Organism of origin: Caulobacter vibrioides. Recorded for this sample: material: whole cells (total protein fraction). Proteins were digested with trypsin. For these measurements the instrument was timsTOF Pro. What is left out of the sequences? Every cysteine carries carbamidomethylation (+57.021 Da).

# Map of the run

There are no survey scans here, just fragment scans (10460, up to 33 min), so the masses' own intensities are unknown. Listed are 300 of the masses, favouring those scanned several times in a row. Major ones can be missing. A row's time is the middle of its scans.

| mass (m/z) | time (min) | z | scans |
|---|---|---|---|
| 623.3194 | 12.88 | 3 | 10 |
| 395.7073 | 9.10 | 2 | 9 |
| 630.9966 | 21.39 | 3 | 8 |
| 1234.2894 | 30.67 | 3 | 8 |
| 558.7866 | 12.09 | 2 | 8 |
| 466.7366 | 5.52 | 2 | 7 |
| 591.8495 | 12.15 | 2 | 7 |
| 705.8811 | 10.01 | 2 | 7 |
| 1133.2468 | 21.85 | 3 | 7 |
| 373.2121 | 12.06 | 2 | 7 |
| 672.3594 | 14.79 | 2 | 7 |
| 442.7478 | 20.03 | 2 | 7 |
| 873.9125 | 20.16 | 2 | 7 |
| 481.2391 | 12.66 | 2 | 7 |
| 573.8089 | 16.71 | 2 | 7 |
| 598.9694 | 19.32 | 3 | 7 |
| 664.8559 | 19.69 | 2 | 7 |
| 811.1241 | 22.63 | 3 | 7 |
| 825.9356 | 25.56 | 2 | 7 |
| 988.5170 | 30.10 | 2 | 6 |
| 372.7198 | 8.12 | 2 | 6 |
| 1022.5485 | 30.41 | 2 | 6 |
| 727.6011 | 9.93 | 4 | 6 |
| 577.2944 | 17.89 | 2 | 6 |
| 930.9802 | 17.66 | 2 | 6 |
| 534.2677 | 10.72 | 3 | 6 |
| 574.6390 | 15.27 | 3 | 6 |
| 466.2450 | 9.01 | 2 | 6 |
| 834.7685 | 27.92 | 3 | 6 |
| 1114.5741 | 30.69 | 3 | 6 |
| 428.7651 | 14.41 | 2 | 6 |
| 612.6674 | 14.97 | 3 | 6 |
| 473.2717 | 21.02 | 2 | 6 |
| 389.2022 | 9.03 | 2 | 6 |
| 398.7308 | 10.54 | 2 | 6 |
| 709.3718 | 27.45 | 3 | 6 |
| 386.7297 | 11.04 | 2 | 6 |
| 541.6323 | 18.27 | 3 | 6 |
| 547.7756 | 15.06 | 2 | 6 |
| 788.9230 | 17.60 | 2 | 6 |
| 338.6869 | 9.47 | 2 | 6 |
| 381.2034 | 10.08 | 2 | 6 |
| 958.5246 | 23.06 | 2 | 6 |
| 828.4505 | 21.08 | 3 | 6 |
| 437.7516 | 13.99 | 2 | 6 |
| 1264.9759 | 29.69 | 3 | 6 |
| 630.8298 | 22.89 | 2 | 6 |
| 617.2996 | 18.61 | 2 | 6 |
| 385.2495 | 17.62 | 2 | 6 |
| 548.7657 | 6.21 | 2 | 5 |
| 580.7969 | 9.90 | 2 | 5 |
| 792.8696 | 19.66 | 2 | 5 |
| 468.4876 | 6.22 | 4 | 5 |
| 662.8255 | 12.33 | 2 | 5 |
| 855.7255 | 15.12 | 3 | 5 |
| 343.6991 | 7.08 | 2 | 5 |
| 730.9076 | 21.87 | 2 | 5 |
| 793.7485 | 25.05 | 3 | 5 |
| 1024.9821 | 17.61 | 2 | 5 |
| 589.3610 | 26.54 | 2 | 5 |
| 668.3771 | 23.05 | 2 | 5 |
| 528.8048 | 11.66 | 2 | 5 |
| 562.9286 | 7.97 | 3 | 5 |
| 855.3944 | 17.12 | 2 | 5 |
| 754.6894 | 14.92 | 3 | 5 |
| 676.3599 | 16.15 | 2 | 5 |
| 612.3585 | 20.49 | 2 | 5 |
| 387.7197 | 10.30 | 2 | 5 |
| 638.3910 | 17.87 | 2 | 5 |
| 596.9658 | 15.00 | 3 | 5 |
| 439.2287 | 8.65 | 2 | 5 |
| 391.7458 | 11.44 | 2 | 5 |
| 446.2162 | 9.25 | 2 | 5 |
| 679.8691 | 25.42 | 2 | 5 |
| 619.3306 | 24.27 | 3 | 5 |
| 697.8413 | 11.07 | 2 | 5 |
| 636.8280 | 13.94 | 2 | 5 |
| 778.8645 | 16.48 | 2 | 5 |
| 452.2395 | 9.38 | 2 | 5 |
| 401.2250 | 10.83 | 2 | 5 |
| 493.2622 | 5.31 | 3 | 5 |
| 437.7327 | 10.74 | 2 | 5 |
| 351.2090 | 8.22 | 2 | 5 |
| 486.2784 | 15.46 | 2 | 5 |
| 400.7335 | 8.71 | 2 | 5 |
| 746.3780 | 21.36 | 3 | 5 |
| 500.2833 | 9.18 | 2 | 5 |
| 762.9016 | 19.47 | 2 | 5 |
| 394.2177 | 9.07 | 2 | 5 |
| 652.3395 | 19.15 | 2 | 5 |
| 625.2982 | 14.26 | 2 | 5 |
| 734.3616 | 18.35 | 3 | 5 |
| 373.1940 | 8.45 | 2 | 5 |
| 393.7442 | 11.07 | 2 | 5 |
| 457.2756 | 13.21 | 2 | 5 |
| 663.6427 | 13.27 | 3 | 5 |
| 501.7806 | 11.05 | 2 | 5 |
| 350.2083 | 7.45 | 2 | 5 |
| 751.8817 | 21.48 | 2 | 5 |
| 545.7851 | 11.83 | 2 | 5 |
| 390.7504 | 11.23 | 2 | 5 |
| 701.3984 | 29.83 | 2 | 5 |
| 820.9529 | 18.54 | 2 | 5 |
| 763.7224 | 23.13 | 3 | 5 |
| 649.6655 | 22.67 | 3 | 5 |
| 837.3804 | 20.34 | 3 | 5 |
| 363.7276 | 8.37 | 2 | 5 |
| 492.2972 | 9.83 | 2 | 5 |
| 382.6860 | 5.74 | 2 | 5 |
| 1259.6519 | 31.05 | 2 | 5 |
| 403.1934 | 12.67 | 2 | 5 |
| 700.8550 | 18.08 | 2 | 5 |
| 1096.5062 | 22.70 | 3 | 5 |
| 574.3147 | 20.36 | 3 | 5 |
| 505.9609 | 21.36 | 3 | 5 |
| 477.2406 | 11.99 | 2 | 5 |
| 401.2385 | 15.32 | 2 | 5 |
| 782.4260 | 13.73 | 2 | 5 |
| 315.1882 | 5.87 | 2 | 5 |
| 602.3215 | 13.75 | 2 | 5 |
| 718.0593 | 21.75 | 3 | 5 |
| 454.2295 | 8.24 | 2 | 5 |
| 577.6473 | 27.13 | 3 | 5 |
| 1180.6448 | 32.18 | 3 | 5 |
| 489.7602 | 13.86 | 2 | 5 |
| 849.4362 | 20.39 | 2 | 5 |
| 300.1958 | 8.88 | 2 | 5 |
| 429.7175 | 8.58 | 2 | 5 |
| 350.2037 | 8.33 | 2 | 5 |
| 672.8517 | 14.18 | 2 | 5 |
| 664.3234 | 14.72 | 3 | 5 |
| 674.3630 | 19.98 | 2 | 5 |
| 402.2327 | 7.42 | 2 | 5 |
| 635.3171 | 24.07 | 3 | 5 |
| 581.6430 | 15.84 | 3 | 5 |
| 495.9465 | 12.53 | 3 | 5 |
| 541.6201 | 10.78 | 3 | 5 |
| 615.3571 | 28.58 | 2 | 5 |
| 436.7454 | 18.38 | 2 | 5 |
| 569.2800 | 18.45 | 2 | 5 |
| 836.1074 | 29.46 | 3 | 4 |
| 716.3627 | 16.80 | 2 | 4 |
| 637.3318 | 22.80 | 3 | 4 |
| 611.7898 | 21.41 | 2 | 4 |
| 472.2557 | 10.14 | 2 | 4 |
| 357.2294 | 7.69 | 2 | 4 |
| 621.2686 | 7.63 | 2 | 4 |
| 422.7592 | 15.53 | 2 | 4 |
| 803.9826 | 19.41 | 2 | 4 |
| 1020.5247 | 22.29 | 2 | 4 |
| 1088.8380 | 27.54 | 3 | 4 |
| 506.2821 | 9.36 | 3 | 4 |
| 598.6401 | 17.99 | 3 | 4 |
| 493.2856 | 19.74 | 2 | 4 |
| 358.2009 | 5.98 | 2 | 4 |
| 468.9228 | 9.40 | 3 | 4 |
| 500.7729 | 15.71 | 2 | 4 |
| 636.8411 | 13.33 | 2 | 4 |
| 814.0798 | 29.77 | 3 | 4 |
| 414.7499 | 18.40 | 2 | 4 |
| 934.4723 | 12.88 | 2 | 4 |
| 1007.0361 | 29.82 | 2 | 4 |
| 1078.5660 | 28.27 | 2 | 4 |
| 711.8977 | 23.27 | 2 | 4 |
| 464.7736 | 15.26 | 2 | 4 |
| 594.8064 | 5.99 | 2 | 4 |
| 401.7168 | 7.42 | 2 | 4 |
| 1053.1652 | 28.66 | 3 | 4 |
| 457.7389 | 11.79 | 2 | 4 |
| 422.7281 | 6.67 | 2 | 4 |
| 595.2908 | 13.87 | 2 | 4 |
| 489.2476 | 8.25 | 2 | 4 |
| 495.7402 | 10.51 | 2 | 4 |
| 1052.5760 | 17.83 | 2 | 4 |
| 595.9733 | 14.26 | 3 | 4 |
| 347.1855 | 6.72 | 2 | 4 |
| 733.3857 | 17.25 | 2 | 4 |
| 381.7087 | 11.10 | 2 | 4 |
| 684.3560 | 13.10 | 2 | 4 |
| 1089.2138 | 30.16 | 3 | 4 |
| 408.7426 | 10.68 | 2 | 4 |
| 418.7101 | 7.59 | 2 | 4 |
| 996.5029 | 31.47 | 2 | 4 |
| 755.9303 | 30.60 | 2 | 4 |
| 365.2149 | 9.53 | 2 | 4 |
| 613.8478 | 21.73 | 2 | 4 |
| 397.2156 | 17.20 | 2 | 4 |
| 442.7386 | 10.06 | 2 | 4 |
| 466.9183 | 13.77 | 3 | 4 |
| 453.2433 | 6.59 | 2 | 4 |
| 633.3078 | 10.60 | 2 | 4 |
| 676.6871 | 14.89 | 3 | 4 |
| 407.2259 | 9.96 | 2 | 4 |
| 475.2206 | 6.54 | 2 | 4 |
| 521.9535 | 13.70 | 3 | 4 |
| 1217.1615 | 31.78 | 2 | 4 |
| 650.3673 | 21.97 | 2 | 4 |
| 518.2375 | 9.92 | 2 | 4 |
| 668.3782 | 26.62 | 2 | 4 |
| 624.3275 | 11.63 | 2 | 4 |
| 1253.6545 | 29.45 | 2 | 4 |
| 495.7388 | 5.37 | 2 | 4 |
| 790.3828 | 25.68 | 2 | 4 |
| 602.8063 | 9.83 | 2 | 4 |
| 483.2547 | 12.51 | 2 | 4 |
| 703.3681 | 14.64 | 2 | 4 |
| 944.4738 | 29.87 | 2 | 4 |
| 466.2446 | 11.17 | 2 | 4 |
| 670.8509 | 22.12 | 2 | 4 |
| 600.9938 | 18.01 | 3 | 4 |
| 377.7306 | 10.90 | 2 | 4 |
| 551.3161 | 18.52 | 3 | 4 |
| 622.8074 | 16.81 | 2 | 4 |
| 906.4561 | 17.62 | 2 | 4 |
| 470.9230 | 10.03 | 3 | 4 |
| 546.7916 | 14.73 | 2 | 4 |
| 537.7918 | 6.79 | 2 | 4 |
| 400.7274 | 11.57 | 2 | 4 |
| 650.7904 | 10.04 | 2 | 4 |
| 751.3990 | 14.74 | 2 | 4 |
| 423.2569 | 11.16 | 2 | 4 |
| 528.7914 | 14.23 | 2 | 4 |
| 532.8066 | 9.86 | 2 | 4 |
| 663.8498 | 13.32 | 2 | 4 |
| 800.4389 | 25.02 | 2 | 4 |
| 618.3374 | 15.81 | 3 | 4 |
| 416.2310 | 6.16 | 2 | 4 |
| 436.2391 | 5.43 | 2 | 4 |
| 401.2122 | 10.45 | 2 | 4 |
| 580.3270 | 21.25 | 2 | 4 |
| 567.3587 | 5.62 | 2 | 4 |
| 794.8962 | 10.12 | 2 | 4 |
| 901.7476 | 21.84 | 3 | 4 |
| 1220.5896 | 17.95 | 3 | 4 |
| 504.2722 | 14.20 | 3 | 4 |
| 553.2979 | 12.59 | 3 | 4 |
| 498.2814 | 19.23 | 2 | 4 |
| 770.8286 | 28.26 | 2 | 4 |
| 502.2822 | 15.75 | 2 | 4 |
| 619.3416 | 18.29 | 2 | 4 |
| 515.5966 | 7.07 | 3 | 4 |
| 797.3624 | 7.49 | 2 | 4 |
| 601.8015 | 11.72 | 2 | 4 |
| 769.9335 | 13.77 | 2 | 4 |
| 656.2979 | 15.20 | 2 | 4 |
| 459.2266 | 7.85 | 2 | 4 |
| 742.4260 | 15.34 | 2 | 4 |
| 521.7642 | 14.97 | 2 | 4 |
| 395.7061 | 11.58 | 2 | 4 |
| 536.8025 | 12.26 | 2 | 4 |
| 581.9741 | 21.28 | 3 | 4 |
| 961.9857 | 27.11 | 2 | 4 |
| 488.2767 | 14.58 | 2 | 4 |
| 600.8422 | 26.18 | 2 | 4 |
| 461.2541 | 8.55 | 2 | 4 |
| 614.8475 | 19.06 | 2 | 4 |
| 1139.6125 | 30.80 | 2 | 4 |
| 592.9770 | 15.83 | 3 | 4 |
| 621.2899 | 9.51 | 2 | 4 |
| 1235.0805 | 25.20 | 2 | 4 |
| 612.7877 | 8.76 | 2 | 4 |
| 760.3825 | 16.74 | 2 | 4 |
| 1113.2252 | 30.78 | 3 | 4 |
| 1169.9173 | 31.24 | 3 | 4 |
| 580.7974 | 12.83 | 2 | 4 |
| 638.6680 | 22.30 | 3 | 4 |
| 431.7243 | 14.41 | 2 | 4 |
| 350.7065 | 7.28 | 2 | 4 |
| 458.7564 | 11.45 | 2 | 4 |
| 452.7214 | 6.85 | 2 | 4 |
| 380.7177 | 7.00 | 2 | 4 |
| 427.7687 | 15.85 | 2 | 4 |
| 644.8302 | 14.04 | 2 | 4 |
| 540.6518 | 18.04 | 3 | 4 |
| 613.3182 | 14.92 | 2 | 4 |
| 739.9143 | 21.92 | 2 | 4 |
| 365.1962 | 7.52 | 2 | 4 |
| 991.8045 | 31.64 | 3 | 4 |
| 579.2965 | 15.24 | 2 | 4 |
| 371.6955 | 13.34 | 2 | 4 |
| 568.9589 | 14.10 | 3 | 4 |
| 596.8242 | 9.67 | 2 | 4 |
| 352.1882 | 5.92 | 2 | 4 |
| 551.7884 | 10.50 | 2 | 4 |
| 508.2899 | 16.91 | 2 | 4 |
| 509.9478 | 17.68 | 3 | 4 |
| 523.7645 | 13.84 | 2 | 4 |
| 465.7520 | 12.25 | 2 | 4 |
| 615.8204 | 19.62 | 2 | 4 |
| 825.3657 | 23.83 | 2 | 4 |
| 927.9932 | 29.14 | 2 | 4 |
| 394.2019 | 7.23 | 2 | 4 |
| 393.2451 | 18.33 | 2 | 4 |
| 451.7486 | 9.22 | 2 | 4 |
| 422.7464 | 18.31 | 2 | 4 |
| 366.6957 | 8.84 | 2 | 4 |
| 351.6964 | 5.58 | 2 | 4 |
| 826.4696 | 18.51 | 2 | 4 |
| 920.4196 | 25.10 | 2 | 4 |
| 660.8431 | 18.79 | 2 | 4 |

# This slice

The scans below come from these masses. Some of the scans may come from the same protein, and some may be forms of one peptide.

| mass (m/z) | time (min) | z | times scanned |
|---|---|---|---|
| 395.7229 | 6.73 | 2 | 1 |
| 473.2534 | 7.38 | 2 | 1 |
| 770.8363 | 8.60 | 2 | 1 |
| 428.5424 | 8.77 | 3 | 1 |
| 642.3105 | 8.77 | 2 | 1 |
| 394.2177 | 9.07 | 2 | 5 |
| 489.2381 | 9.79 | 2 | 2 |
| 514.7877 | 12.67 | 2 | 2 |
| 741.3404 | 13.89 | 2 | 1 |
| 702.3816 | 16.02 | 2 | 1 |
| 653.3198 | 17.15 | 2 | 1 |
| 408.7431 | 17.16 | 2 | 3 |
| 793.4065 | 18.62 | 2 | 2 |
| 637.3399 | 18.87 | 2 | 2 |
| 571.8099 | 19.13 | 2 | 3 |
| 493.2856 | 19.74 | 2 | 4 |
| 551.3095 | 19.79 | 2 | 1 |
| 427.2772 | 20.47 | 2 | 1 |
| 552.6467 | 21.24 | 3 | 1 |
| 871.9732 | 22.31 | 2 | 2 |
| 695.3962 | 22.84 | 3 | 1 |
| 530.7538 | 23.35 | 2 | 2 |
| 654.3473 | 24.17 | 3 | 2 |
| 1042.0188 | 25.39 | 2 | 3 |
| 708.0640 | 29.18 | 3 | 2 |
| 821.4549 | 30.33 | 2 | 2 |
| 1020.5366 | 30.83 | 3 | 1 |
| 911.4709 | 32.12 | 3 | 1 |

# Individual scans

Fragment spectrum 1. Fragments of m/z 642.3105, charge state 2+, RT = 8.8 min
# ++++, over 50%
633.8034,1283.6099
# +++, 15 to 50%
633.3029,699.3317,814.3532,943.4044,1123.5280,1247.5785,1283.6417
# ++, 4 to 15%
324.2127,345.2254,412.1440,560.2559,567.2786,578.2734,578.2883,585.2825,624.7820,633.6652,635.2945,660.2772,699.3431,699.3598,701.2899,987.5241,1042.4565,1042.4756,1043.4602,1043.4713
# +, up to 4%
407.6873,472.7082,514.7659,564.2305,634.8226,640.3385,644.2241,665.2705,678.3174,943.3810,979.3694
Best candidate: QLVEDHCGGIR, 99%
Peaks accounted for: 345.2254 y3, 407.6873 y7²⁺, 567.2786 b5-H2O, 578.2883 y10²⁺, 585.2825 b5, 633.3029 p-H2O²⁺, 633.8034 p-NH3²⁺, 699.3317 y6, 814.3532 y7, 943.4044 y8, 1042.4756 y9, 1043.4713 y9 iso1, 1283.6099 p

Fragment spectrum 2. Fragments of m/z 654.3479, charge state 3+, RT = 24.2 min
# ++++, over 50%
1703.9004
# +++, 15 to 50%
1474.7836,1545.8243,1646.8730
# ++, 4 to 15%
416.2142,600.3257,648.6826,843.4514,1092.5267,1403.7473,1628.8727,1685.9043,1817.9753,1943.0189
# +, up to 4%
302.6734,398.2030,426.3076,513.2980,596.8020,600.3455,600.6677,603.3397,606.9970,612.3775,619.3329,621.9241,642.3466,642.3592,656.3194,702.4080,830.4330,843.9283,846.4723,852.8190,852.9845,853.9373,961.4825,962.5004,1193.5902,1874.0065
Best candidate: SGLGTAAVIVMDKDTDLVR, 99%
Peaks accounted for: 398.2030 b5-H2O, 416.2142 b5, 603.3397 y5, 648.6826 p-NH3³⁺, 843.4514 y16-H2O²⁺, 843.9283 y16-NH3²⁺, 846.4723 y7, 961.4825 y8, 1092.5267 y9, 1403.7473 y12, 1474.7836 y13, 1545.8243 y14, 1628.8727 y15-H2O, 1646.8730 y15, 1685.9043 y16-H2O, 1703.9004 y16, 1874.0065 y18

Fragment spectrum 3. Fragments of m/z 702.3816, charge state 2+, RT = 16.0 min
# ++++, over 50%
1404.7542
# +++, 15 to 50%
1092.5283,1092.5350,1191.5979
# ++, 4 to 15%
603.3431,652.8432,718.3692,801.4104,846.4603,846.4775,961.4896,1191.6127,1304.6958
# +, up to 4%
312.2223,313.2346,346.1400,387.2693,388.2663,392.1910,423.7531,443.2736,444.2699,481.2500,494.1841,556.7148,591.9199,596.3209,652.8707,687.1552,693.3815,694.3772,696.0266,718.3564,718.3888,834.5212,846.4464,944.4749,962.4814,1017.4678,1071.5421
Compared with scan 2, the neutral mass is about 557.27 Da lighter. Recurring here: that scan's y5, y7, y8 and y9.
Best candidate: VIVMDKDTDLVR, 99%
Peaks accounted for: 312.2223 b3, 346.1400 internal VMD, 387.2693 y3, 443.2736 b4, 481.2500 y8²⁺, 603.3431 y5, 652.8432 y11²⁺, 693.3815 p-H2O²⁺, 718.3692 y6, 801.4104 b7, 846.4603 y7, 944.4749 y8-NH3, 961.4896 y8, 1017.4678 b9, 1092.5350 y9, 1191.5979 y10, 1304.6958 y11

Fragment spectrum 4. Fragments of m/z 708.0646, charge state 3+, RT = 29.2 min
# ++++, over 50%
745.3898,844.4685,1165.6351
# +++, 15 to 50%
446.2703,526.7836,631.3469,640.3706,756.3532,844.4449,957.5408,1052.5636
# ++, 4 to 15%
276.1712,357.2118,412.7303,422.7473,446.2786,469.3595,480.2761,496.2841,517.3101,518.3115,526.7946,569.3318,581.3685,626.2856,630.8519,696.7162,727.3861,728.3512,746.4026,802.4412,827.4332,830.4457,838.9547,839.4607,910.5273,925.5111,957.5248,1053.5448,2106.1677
Best candidate: KVEAELGPIDILVNNAGITR, 99%
Peaks accounted for: 276.1712 y2, 357.2118 b3, 412.7303 b8²⁺, 446.2703 y4, 517.3101 y5, 526.7836 b10²⁺, 630.8519 b12-H2O²⁺, 631.3469 y6, 727.3861 b7, 745.3898 y7, 827.4332 y8-NH3, 830.4457 b16-NH3²⁺, 838.9547 b16²⁺, 839.4607 y16-NH3²⁺, 844.4685 y8, 957.5408 y9, 1052.5636 b10, 1165.6351 b11

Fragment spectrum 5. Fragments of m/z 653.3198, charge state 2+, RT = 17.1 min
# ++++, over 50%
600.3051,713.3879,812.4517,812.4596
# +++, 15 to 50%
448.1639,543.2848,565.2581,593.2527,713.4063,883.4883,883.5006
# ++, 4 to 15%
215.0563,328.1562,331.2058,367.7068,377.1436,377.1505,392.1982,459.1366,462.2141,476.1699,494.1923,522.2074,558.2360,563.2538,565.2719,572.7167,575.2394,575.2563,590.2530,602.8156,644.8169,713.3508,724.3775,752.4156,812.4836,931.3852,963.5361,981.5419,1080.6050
Best candidate: SDGYAVIGPDGVR, 99%
Peaks accounted for: 331.2058 y3, 476.1699 b5-H2O, 494.1923 b5, 543.2848 y5, 565.2581 a6, 575.2394 b6-H2O, 593.2527 b6, 600.3051 y6, 644.8169 p-NH3²⁺, 713.3879 y7, 812.4596 y8, 883.5006 y9

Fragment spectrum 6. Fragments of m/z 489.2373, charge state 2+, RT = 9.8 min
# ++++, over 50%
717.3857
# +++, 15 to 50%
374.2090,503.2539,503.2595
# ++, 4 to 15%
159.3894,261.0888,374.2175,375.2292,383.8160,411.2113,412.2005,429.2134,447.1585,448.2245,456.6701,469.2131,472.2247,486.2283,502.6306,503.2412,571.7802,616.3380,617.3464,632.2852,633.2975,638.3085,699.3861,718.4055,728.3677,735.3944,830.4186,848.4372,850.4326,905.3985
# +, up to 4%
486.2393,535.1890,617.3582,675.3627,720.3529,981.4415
Best candidate: EMTIEQAR, 99%
Peaks accounted for: 261.0888 b2, 374.2175 y3, 486.2283 y4-NH3, 503.2595 y4, 616.3380 y5, 699.3861 y6-H2O, 717.3857 y6, 830.4186 y7-H2O, 848.4372 y7

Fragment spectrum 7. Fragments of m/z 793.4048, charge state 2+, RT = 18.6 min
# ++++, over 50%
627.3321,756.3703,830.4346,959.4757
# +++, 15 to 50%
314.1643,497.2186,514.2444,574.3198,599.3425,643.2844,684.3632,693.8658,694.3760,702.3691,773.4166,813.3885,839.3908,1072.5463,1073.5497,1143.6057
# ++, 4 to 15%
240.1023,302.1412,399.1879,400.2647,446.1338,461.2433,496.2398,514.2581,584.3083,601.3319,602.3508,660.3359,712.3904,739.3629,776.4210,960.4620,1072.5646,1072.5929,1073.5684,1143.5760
Best candidate: AELEALEGAQINEAK, 99%
Peaks accounted for: 461.2433 y4, 496.2398 b5-H2O, 514.2444 b5, 574.3198 y5, 599.3425 a6, 627.3321 b6, 684.3632 y6-H2O, 702.3691 y6, 756.3703 b7, 773.4166 y7, 813.3885 b8, 830.4346 y8, 959.4757 y9, 1072.5646 y10, 1073.5684 y10 iso1, 1143.6057 y11

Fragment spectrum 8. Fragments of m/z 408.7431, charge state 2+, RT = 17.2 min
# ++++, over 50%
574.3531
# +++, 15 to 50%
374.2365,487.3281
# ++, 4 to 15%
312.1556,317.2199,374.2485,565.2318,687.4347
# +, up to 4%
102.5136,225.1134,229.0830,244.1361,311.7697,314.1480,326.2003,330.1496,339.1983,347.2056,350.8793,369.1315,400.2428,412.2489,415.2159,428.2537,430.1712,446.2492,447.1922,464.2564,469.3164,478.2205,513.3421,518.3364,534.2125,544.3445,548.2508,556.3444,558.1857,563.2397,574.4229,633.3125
Best candidate: ELSLGGIK, 99%
Peaks accounted for: 312.1556 b3-H2O, 317.2199 y3, 374.2365 y4, 487.3281 y5, 556.3444 y6-H2O, 574.3531 y6, 687.4347 y7

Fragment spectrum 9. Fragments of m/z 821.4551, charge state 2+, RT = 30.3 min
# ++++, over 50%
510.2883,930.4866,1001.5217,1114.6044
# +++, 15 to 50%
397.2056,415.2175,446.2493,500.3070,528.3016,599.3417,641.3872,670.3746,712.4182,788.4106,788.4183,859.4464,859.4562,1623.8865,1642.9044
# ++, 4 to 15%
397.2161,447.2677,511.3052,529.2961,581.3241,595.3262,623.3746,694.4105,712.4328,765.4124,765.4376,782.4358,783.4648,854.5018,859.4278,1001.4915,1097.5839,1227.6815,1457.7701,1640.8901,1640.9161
Best candidate: IAETIIAAANEVIEGK, 99%
Peaks accounted for: 397.2056 b4-H2O, 415.2175 b4, 500.3070 a5, 510.2883 b5-H2O, 528.3016 b5, 623.3746 b6-H2O, 641.3872 b6, 694.4105 b7-H2O, 712.4182 b7, 765.4376 b8-H2O, 783.4648 b8, 788.4183 y7, 854.5018 b9, 859.4562 y8, 930.4866 y9, 1001.5217 y10, 1097.5839 b11, 1114.6044 y11, 1227.6815 y12, 1457.7701 y14

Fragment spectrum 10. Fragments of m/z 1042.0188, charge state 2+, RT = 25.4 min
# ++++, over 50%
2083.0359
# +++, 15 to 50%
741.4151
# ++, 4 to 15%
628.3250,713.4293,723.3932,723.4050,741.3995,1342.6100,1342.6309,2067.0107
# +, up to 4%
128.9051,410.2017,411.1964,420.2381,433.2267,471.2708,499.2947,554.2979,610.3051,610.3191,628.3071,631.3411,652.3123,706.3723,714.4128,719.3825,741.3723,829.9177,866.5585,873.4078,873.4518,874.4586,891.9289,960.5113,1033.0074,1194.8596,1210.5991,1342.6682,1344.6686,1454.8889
Best candidate: AGLGELSLPENEPGSSIMPGK, 60%
Peaks accounted for: 410.2017 b5-H2O, 610.3191 b7-H2O, 628.3250 b7, 719.3825 y7, 723.4050 b8-H2O, 741.4151 b8, 873.4518 y9, 1033.0074 p-H2O²⁺, 1210.5991 b12, 1342.6309 y13, 2083.0359 p

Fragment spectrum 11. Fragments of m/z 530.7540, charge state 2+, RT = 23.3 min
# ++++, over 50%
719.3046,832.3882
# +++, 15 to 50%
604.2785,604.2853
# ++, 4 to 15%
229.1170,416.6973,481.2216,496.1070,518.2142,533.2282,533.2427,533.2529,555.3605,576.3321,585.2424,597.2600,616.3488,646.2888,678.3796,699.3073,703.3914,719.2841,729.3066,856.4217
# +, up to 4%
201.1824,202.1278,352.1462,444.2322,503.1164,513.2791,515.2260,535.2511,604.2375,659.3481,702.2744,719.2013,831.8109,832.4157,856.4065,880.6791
Best candidate: DILDAGRDW, 99%
Peaks accounted for: 229.1170 b2, 416.6973 y7²⁺, 515.2260 y4-H2O, 533.2427 y4, 604.2853 y5, 702.2744 y6-NH3, 719.3046 y6, 832.3882 y7, 856.4065 b8

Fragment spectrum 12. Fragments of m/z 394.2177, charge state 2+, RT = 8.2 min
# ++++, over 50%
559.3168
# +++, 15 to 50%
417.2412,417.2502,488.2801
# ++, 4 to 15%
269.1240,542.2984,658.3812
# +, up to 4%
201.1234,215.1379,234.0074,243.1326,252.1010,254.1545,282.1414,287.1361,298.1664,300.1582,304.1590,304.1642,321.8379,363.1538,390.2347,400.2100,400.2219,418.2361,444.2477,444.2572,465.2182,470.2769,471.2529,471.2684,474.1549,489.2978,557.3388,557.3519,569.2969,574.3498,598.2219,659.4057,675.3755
Best candidate: EVAAIER, 99%
Peaks accounted for: 201.1234 a2, 215.1379 internal IE-CO, 243.1326 internal IE, 282.1414 b3-H2O, 287.1361 y2-NH3, 300.1582 b3, 304.1590 y2, 400.2219 y3-NH3, 417.2412 y3, 470.2769 y4-H2O, 471.2529 y4-NH3, 488.2801 y4, 542.2984 y5-NH3, 559.3168 y5, 658.3812 y6

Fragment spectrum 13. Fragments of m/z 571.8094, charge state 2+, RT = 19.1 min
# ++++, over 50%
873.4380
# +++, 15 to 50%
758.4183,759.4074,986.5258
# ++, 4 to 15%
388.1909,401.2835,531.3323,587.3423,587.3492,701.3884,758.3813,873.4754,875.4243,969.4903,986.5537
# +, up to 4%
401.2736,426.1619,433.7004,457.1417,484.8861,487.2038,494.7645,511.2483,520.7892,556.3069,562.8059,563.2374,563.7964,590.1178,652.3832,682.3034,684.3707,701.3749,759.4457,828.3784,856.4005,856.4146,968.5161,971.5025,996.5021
Best candidate: GVLDGNGELIR, 99%
Peaks accounted for: 401.2835 y3, 562.8059 p-H2O²⁺, 587.3492 y5, 684.3707 y6-NH3, 701.3884 y6, 758.4183 y7, 856.4146 y8-NH3, 873.4380 y8, 968.5161 b10, 969.4903 y9-NH3, 986.5258 y9

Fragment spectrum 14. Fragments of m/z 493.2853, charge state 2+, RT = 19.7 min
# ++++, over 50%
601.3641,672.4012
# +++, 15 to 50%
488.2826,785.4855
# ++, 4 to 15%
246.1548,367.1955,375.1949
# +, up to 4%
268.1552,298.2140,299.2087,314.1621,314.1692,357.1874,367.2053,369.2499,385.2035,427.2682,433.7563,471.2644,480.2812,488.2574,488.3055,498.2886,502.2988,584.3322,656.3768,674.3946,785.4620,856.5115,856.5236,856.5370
Best candidate: EAIAILEAR, 99%
Peaks accounted for: 246.1548 y2, 314.1692 b3, 357.1874 y3-H2O, 367.1955 b4-H2O, 369.2499 internal AIAI, 375.1949 y3, 385.2035 b4, 480.2812 b5-H2O, 488.2826 y4, 498.2886 b5, 584.3322 y5-NH3, 601.3641 y5, 672.4012 y6, 785.4855 y7, 856.5236 y8

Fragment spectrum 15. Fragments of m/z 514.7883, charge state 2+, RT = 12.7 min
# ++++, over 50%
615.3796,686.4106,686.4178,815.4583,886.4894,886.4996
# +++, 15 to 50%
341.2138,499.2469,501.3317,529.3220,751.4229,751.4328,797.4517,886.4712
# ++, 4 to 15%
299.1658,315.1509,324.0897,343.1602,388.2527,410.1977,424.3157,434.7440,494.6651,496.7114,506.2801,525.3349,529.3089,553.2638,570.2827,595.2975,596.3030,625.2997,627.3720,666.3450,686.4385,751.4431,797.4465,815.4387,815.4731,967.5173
Best candidate: AAAEANLALGK, 99%
Peaks accounted for: 343.1602 b4, 388.2527 y4, 434.7440 y9-H2O²⁺, 501.3317 y5, 506.2801 p-NH3²⁺, 615.3796 y6, 686.4178 y7, 797.4517 y8-H2O, 815.4583 y8, 886.4996 y9

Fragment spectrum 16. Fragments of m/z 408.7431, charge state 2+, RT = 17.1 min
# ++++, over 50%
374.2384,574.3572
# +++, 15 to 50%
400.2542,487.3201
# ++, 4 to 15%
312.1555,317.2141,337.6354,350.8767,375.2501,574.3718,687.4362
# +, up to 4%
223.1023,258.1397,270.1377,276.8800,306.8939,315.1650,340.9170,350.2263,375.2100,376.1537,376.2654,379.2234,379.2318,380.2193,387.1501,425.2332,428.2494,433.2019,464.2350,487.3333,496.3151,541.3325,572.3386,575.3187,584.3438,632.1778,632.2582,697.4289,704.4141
Same precursor as scan 8 and at about the same time. The peaks in common include that scan's y3, y4, y5, y6 and y7.
Best candidate: ELSLGGIK, 99%
Peaks accounted for: 312.1555 b3-H2O, 315.1650 internal SLGG, 317.2141 y3, 374.2384 y4, 425.2332 b4-H2O, 487.3201 y5, 574.3572 y6, 687.4362 y7

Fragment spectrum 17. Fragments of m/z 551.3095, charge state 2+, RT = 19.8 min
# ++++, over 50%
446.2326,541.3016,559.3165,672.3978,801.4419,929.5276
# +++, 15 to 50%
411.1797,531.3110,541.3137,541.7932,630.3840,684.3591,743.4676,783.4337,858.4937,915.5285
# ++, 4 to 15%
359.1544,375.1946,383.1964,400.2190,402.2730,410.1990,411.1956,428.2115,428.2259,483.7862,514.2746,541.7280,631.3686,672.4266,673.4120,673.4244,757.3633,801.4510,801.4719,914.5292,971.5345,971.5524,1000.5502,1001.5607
Best candidate: TAADLVEGVVK, 99%
Peaks accounted for: 359.1544 b4, 402.2730 y4, 531.3110 y5, 630.3840 y6, 743.4676 y7, 757.3633 b8, 858.4937 y8, 929.5276 y9, 1000.5502 y10, 1001.5607 y10 iso1

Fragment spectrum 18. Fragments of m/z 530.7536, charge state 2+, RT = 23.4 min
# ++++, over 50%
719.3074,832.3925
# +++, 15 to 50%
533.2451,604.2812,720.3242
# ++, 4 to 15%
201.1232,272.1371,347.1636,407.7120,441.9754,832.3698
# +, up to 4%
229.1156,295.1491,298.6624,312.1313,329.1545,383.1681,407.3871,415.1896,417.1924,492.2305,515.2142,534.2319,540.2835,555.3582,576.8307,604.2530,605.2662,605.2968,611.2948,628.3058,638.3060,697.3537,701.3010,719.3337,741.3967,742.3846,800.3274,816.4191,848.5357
Same precursor as scan 11 and at about the same time. Recurring here: scan 11's b2, y4, y5, y6 and y7.
Best candidate: DILDAGRDW, 99%
Peaks accounted for: 201.1232 a2, 229.1156 b2, 329.1545 internal GRD, 533.2451 y4, 604.2812 y5, 701.3010 y6-H2O, 719.3074 y6, 832.3925 y7

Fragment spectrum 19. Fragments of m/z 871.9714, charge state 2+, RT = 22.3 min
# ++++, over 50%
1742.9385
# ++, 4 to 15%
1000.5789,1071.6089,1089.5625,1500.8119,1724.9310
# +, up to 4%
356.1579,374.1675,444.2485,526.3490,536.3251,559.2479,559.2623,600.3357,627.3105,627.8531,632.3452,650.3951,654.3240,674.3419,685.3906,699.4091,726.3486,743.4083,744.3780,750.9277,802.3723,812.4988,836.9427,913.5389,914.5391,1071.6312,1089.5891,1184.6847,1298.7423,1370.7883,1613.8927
Best candidate: EIMANLASTIVRPEAK, 99%
Peaks accounted for: 356.1579 b3-H2O, 374.1675 b3, 444.2485 y4, 559.2479 b5, 600.3357 y5, 654.3240 b6-H2O, 685.3906 y13²⁺, 699.4091 y6, 726.3486 b7-NH3, 750.9277 y14²⁺, 812.4988 y7, 913.5389 y8, 1000.5789 y9, 1071.6089 y10, 1184.6847 y11, 1298.7423 y12, 1500.8119 y14, 1613.8927 y15, 1742.9385 p

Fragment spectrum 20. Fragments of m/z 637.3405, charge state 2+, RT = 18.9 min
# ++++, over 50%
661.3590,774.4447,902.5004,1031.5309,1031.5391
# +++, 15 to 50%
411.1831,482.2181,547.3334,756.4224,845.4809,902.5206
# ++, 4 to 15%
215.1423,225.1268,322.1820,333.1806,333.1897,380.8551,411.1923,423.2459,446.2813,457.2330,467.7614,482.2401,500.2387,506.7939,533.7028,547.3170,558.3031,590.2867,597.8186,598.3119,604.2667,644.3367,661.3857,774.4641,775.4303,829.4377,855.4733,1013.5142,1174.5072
Best candidate: ELEGALNTLSAR, 99%
Peaks accounted for: 215.1423 a2, 225.1268 b2-H2O, 322.1820 y6-H2O²⁺, 333.1897 y3, 411.1831 b4-H2O, 423.2459 y8²⁺, 482.2181 b5-H2O, 500.2387 b5, 547.3170 y5, 644.3367 y6-NH3, 661.3590 y6, 774.4447 y7, 845.4809 y8, 902.5004 y9, 1031.5391 y10

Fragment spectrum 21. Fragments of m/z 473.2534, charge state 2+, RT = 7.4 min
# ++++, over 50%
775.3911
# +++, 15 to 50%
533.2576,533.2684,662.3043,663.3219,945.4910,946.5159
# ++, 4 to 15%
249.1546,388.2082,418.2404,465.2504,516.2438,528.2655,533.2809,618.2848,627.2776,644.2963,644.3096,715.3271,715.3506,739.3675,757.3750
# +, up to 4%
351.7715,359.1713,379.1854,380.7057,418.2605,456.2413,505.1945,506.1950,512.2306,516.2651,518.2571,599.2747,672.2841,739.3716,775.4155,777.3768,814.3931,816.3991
Best candidate: GILEDKDR, 99%
Peaks accounted for: 418.2404 y3, 516.2438 y4-NH3, 528.2655 b5, 533.2684 y4, 644.2963 y5-H2O, 662.3043 y5, 757.3750 y6-H2O, 775.3911 y6

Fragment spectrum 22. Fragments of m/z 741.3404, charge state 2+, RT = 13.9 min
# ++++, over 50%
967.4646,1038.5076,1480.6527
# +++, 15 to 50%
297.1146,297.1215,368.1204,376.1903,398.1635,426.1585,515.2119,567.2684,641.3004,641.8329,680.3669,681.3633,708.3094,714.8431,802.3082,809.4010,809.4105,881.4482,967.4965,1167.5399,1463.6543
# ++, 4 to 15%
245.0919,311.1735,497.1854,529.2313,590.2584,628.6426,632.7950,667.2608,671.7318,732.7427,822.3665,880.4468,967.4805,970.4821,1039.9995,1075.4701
Best candidate: EANEASAELDAAYK, 99%
Peaks accounted for: 297.1215 b3-H2O, 426.1585 b4-H2O, 515.2119 b5, 567.2684 y5, 632.7950 y12-NH3²⁺, 641.3004 y12²⁺, 680.3669 y6, 802.3082 b8, 809.4010 y7, 880.4468 y8, 967.4805 y9, 1038.5076 y10, 1167.5399 y11

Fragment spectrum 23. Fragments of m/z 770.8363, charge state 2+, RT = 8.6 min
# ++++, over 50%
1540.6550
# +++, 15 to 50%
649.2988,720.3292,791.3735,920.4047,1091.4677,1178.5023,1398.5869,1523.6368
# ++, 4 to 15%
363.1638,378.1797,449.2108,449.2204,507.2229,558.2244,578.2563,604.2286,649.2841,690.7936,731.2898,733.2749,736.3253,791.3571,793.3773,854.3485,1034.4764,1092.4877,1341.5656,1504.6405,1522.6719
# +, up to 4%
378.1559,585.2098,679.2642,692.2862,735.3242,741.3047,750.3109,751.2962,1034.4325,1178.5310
Best candidate: AAGYSGNEAAAEACAK, 99%
Peaks accounted for: 363.1638 b4, 378.1797 y3, 449.2204 y4, 507.2229 b6, 578.2563 y5, 604.2286 b7-NH3, 649.2988 y6, 690.7936 y14-H2O²⁺, 720.3292 y7, 733.2749 b8-NH3, 735.3242 y15²⁺, 750.3109 b8, 791.3735 y8, 920.4047 y9, 1034.4764 y10, 1091.4677 y11, 1178.5023 y12, 1341.5656 y13, 1398.5869 y14, 1540.6550 p

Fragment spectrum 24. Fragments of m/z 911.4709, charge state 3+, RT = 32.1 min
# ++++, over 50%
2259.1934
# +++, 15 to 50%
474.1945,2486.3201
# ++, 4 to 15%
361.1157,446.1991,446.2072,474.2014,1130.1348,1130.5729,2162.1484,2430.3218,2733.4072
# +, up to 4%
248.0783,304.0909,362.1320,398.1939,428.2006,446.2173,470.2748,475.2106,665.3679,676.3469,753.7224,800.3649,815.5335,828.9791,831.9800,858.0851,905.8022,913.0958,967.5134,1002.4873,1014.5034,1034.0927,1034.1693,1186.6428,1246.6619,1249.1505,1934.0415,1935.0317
Best candidate: DMGGIPDIMFVIDTNKEAIAILEAR, 90%
Peaks accounted for: 304.0909 b3, 361.1157 b4, 446.2072 a5, 470.2748 y4-H2O, 474.2014 b5, 905.8022 p-NH3³⁺, 967.5134 y17²⁺, 1186.6428 y21²⁺, 1934.0415 y17, 1935.0317 y17 iso1, 2162.1484 y19, 2259.1934 y20, 2486.3201 y23

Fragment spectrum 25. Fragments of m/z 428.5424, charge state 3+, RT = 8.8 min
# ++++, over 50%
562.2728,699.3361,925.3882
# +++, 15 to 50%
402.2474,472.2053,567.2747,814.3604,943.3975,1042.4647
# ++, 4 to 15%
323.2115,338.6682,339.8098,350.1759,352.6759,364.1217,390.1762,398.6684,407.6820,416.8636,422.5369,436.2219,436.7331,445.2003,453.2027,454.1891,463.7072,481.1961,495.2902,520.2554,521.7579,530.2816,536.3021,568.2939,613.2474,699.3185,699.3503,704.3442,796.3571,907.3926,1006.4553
The same neutral mass as scan 1, at another charge and at about the same time. The peaks in common include scan 1's y6, y7, y7²⁺, y8 and y9.
Best candidate: QLVEDHCGGIR, 99%
Peaks accounted for: 323.2115 b3-H2O, 350.1759 y6²⁺, 352.6759 b6-H2O²⁺, 402.2474 y4, 407.6820 y7²⁺, 422.5369 p-H2O³⁺, 472.2053 y8²⁺, 562.2728 y5, 567.2747 b5-H2O, 699.3361 y6, 704.3442 b6-H2O, 796.3571 y7-H2O, 814.3604 y7, 925.3882 y8-H2O, 943.3975 y8, 1042.4647 y9

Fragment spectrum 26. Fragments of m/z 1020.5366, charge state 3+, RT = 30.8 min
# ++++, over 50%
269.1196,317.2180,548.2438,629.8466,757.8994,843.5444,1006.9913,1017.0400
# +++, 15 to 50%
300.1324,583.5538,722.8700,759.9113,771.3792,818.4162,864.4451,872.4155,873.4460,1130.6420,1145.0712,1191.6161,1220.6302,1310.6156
Best candidate: TLISTSSQQVNQGVAMVGQTGEALQTIVAK, 60%
Peaks accounted for: 300.1324 internal NQG, 317.2180 y3, 629.8466 y12²⁺, 818.4162 b8, 843.5444 y8, 1130.6420 y11, 1220.6302 y24-NH3²⁺

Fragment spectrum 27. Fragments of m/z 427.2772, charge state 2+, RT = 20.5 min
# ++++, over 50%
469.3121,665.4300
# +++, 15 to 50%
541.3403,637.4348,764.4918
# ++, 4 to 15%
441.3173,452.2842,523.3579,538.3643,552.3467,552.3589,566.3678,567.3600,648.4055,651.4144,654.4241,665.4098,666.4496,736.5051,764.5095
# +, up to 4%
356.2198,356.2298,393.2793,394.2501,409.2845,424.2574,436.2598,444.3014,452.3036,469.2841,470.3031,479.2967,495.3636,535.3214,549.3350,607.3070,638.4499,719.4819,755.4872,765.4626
Best candidate: KLNIPVVA, 90%
Peaks accounted for: 356.2298 b3, 409.2845 internal IPVV, 424.2574 internal NIPV, 441.3173 a4, 452.2842 b4-NH3, 469.3121 b4, 549.3350 b5-NH3, 566.3678 b5, 648.4055 b6-NH3, 665.4300 b6, 736.5051 a7, 764.5095 b7

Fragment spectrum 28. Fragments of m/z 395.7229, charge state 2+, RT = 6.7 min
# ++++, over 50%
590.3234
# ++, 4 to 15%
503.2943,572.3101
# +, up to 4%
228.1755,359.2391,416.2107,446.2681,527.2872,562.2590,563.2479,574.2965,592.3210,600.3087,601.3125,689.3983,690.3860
Best candidate: TVSGSIAR, 99%
Peaks accounted for: 359.2391 y3, 446.2681 y4, 503.2943 y5, 527.2872 b6-H2O, 572.3101 y6-H2O, 590.3234 y6, 689.3983 y7

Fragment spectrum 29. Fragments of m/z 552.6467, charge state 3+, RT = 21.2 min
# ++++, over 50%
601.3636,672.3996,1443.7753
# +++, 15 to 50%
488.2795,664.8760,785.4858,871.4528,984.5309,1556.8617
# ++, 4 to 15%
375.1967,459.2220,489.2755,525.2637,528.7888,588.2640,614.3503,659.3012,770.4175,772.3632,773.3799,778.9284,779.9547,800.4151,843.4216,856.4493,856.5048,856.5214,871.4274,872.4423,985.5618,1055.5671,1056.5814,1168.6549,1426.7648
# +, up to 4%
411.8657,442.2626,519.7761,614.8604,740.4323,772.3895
Compared with scan 14, this peptide measures about 670.36 Da heavier. Recurring here: that scan's y3, y4, y5, y6, y7 and y8. Shifted by that mass: that scan's b3 to 984.5309 (b9 here), b4 to 1055.5671 (b10 here), b5 to 1168.6549 (b11 here).
Best candidate: VIDTNKEAIAILEAR, 99%
Peaks accounted for: 375.1967 y3, 442.2626 internal KEAI, 488.2795 y4, 519.7761 b10-NH3²⁺, 525.2637 b5-H2O, 601.3636 y5, 614.3503 y11²⁺, 664.8760 y12²⁺, 672.3996 y6, 770.4175 y14-NH3²⁺, 778.9284 y14²⁺, 785.4858 y7, 800.4151 b7, 856.5214 y8, 871.4528 b8, 984.5309 b9, 985.5618 y9, 1055.5671 b10, 1168.6549 b11, 1443.7753 y13, 1556.8617 y14

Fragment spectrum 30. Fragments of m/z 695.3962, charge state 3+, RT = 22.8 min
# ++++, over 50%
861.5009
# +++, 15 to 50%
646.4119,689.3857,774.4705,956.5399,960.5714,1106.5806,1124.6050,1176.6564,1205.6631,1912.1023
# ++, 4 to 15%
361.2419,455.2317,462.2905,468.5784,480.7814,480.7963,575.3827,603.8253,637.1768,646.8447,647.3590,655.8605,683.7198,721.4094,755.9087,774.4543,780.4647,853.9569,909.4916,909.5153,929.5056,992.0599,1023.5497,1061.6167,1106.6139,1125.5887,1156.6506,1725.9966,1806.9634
Best candidate: TAGLRPLAEGGTVSQALTTLK, 99%
Peaks accounted for: 361.2419 y3, 462.2905 y4, 480.7963 y9²⁺, 575.3827 y5, 603.8253 b13-NH3²⁺, 646.4119 y6, 646.8447 b14-H2O²⁺, 655.8605 b14²⁺, 689.3857 p-H2O³⁺, 774.4705 y7, 780.4647 b8, 853.9569 b18-NH3²⁺, 861.5009 y8, 909.5153 b9, 956.5399 y19²⁺, 960.5714 y9, 992.0599 y20²⁺, 1023.5497 b11, 1061.6167 y10, 1106.5806 b12-H2O, 1124.6050 b12, 1205.6631 b13-H2O, 1806.9634 b19-H2O, 1912.1023 y19

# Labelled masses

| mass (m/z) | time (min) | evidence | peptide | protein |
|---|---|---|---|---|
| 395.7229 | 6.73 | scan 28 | TVSGSIAR | rpsB |
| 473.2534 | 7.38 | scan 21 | GILEDKDR | NADH-quinone oxidoreductase subunit F (A0A290MX15) |
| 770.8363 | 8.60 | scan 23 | AAGYSGNEAAAEACAK | Beta-ketoacyl-ACP reductase (A0A290MLV5) |
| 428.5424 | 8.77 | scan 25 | QLVEDHCGGIR | NADH-quinone oxidoreductase subunit F (A0A290MX15) |
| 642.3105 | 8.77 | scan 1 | QLVEDHCGGIR | NADH-quinone oxidoreductase subunit F (A0A290MX15) |
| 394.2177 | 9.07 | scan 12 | EVAAIER | CarD family transcriptional regulator (A0A258D3R4) |
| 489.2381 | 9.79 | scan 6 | EMTIEQAR | argB |
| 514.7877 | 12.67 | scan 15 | AAAEANLALGK | fumC |
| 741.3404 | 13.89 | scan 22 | EANEASAELDAAYK | Methyl-accepting chemotaxis protein McpC (Q9AB88) |
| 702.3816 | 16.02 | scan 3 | VIVMDKDTDLVR | NADH-quinone oxidoreductase subunit F (A0A290MX15) |
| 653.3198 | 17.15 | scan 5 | SDGYAVIGPDGVR | DUF4198 domain-containing protein (A0A290MYV0) |
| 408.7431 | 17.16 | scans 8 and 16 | ELSLGGIK | rpsB |
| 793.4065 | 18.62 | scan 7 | AELEALEGAQINEAK | tyrS |
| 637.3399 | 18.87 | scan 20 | ELEGALNTLSAR | dnaA |
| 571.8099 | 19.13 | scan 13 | GVLDGNGELIR | argB |
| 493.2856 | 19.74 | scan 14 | EAIAILEAR | rpsB |
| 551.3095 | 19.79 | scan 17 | TAADLVEGVVK | tyrS |
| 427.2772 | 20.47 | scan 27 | KLNIPVVA | rpsB |
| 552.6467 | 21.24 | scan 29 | VIDTNKEAIAILEAR | rpsB |
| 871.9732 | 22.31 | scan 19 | EIMANLASTIVRPEAK | Lipoprotein (Q9ABU5) |
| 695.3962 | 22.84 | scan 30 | TAGLRPLAEGGTVSQALTTLK | CarD family transcriptional regulator (A0A258D3R4) |
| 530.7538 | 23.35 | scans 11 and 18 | DILDAGRDW | NADH-quinone oxidoreductase subunit F (A0A290MX15) |
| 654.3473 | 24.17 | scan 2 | SGLGTAAVIVMDKDTDLVR | NADH-quinone oxidoreductase subunit F (A0A290MX15) |
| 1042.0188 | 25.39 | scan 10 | AGLGELSLPENEPGSSIMPGK (uncertain) | fumC, if the peptide is right |
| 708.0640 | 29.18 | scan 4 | KVEAELGPIDILVNNAGITR | Beta-ketoacyl-ACP reductase (A0A290MLV5) |
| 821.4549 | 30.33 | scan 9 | IAETIIAAANEVIEGK | fumC |
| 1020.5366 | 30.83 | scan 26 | TLISTSSQQVNQGVAMVGQTGEALQTIVAK (uncertain) | Methyl-accepting chemotaxis protein McpC (Q9AB88), if the peptide is right |
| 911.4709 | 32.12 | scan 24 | DMGGIPDIMFVIDTNKEAIAILEAR | rpsB |

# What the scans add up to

- Scans 1, 2, 3, 11, 18, 21 and 25: 5 peptides of NADH-quinone oxidoreductase subunit F (CA606_04990, A0A290MX15). These scans cover residues 3-10, 37-45, 268-278 and 317-335 of its 439 residues.
- Scans 4 and 23: 2 peptides of Beta-ketoacyl-ACP reductase (CA606_12365, A0A290MLV5). These scans cover residues 30-45 and 68-87 of its 240 residues.
- Scans 6 and 13: 2 peptides of Acetylglutamate kinase (argB, Q9ABE5). These scans cover residues 229-247 of its 304 residues.
- Scans 7 and 17: 2 peptides of Tyrosine--tRNA ligase (tyrS, Q9A756). These scans cover residues 288-302 and 395-405 of its 419 residues.
- Scans 8, 14, 16, 24, 27, 28 and 29: 6 peptides of Small ribosomal subunit protein uS2 (rpsB, Q9A703). These scans cover residues 108-115 and 146-186 of its 268 residues.
- Scans 9 and 15: 2 peptides of Fumarate hydratase class II (fumC, Q9A6I5). These scans cover residues 54-64 and 69-84 of its 463 residues. Scan 10 may belong here too.
- Scans 12 and 30: 2 peptides of CarD family transcriptional regulator (B7Z12_12185, A0A258D3R4). These scans cover residues 60-80 and 143-149 of its 167 residues.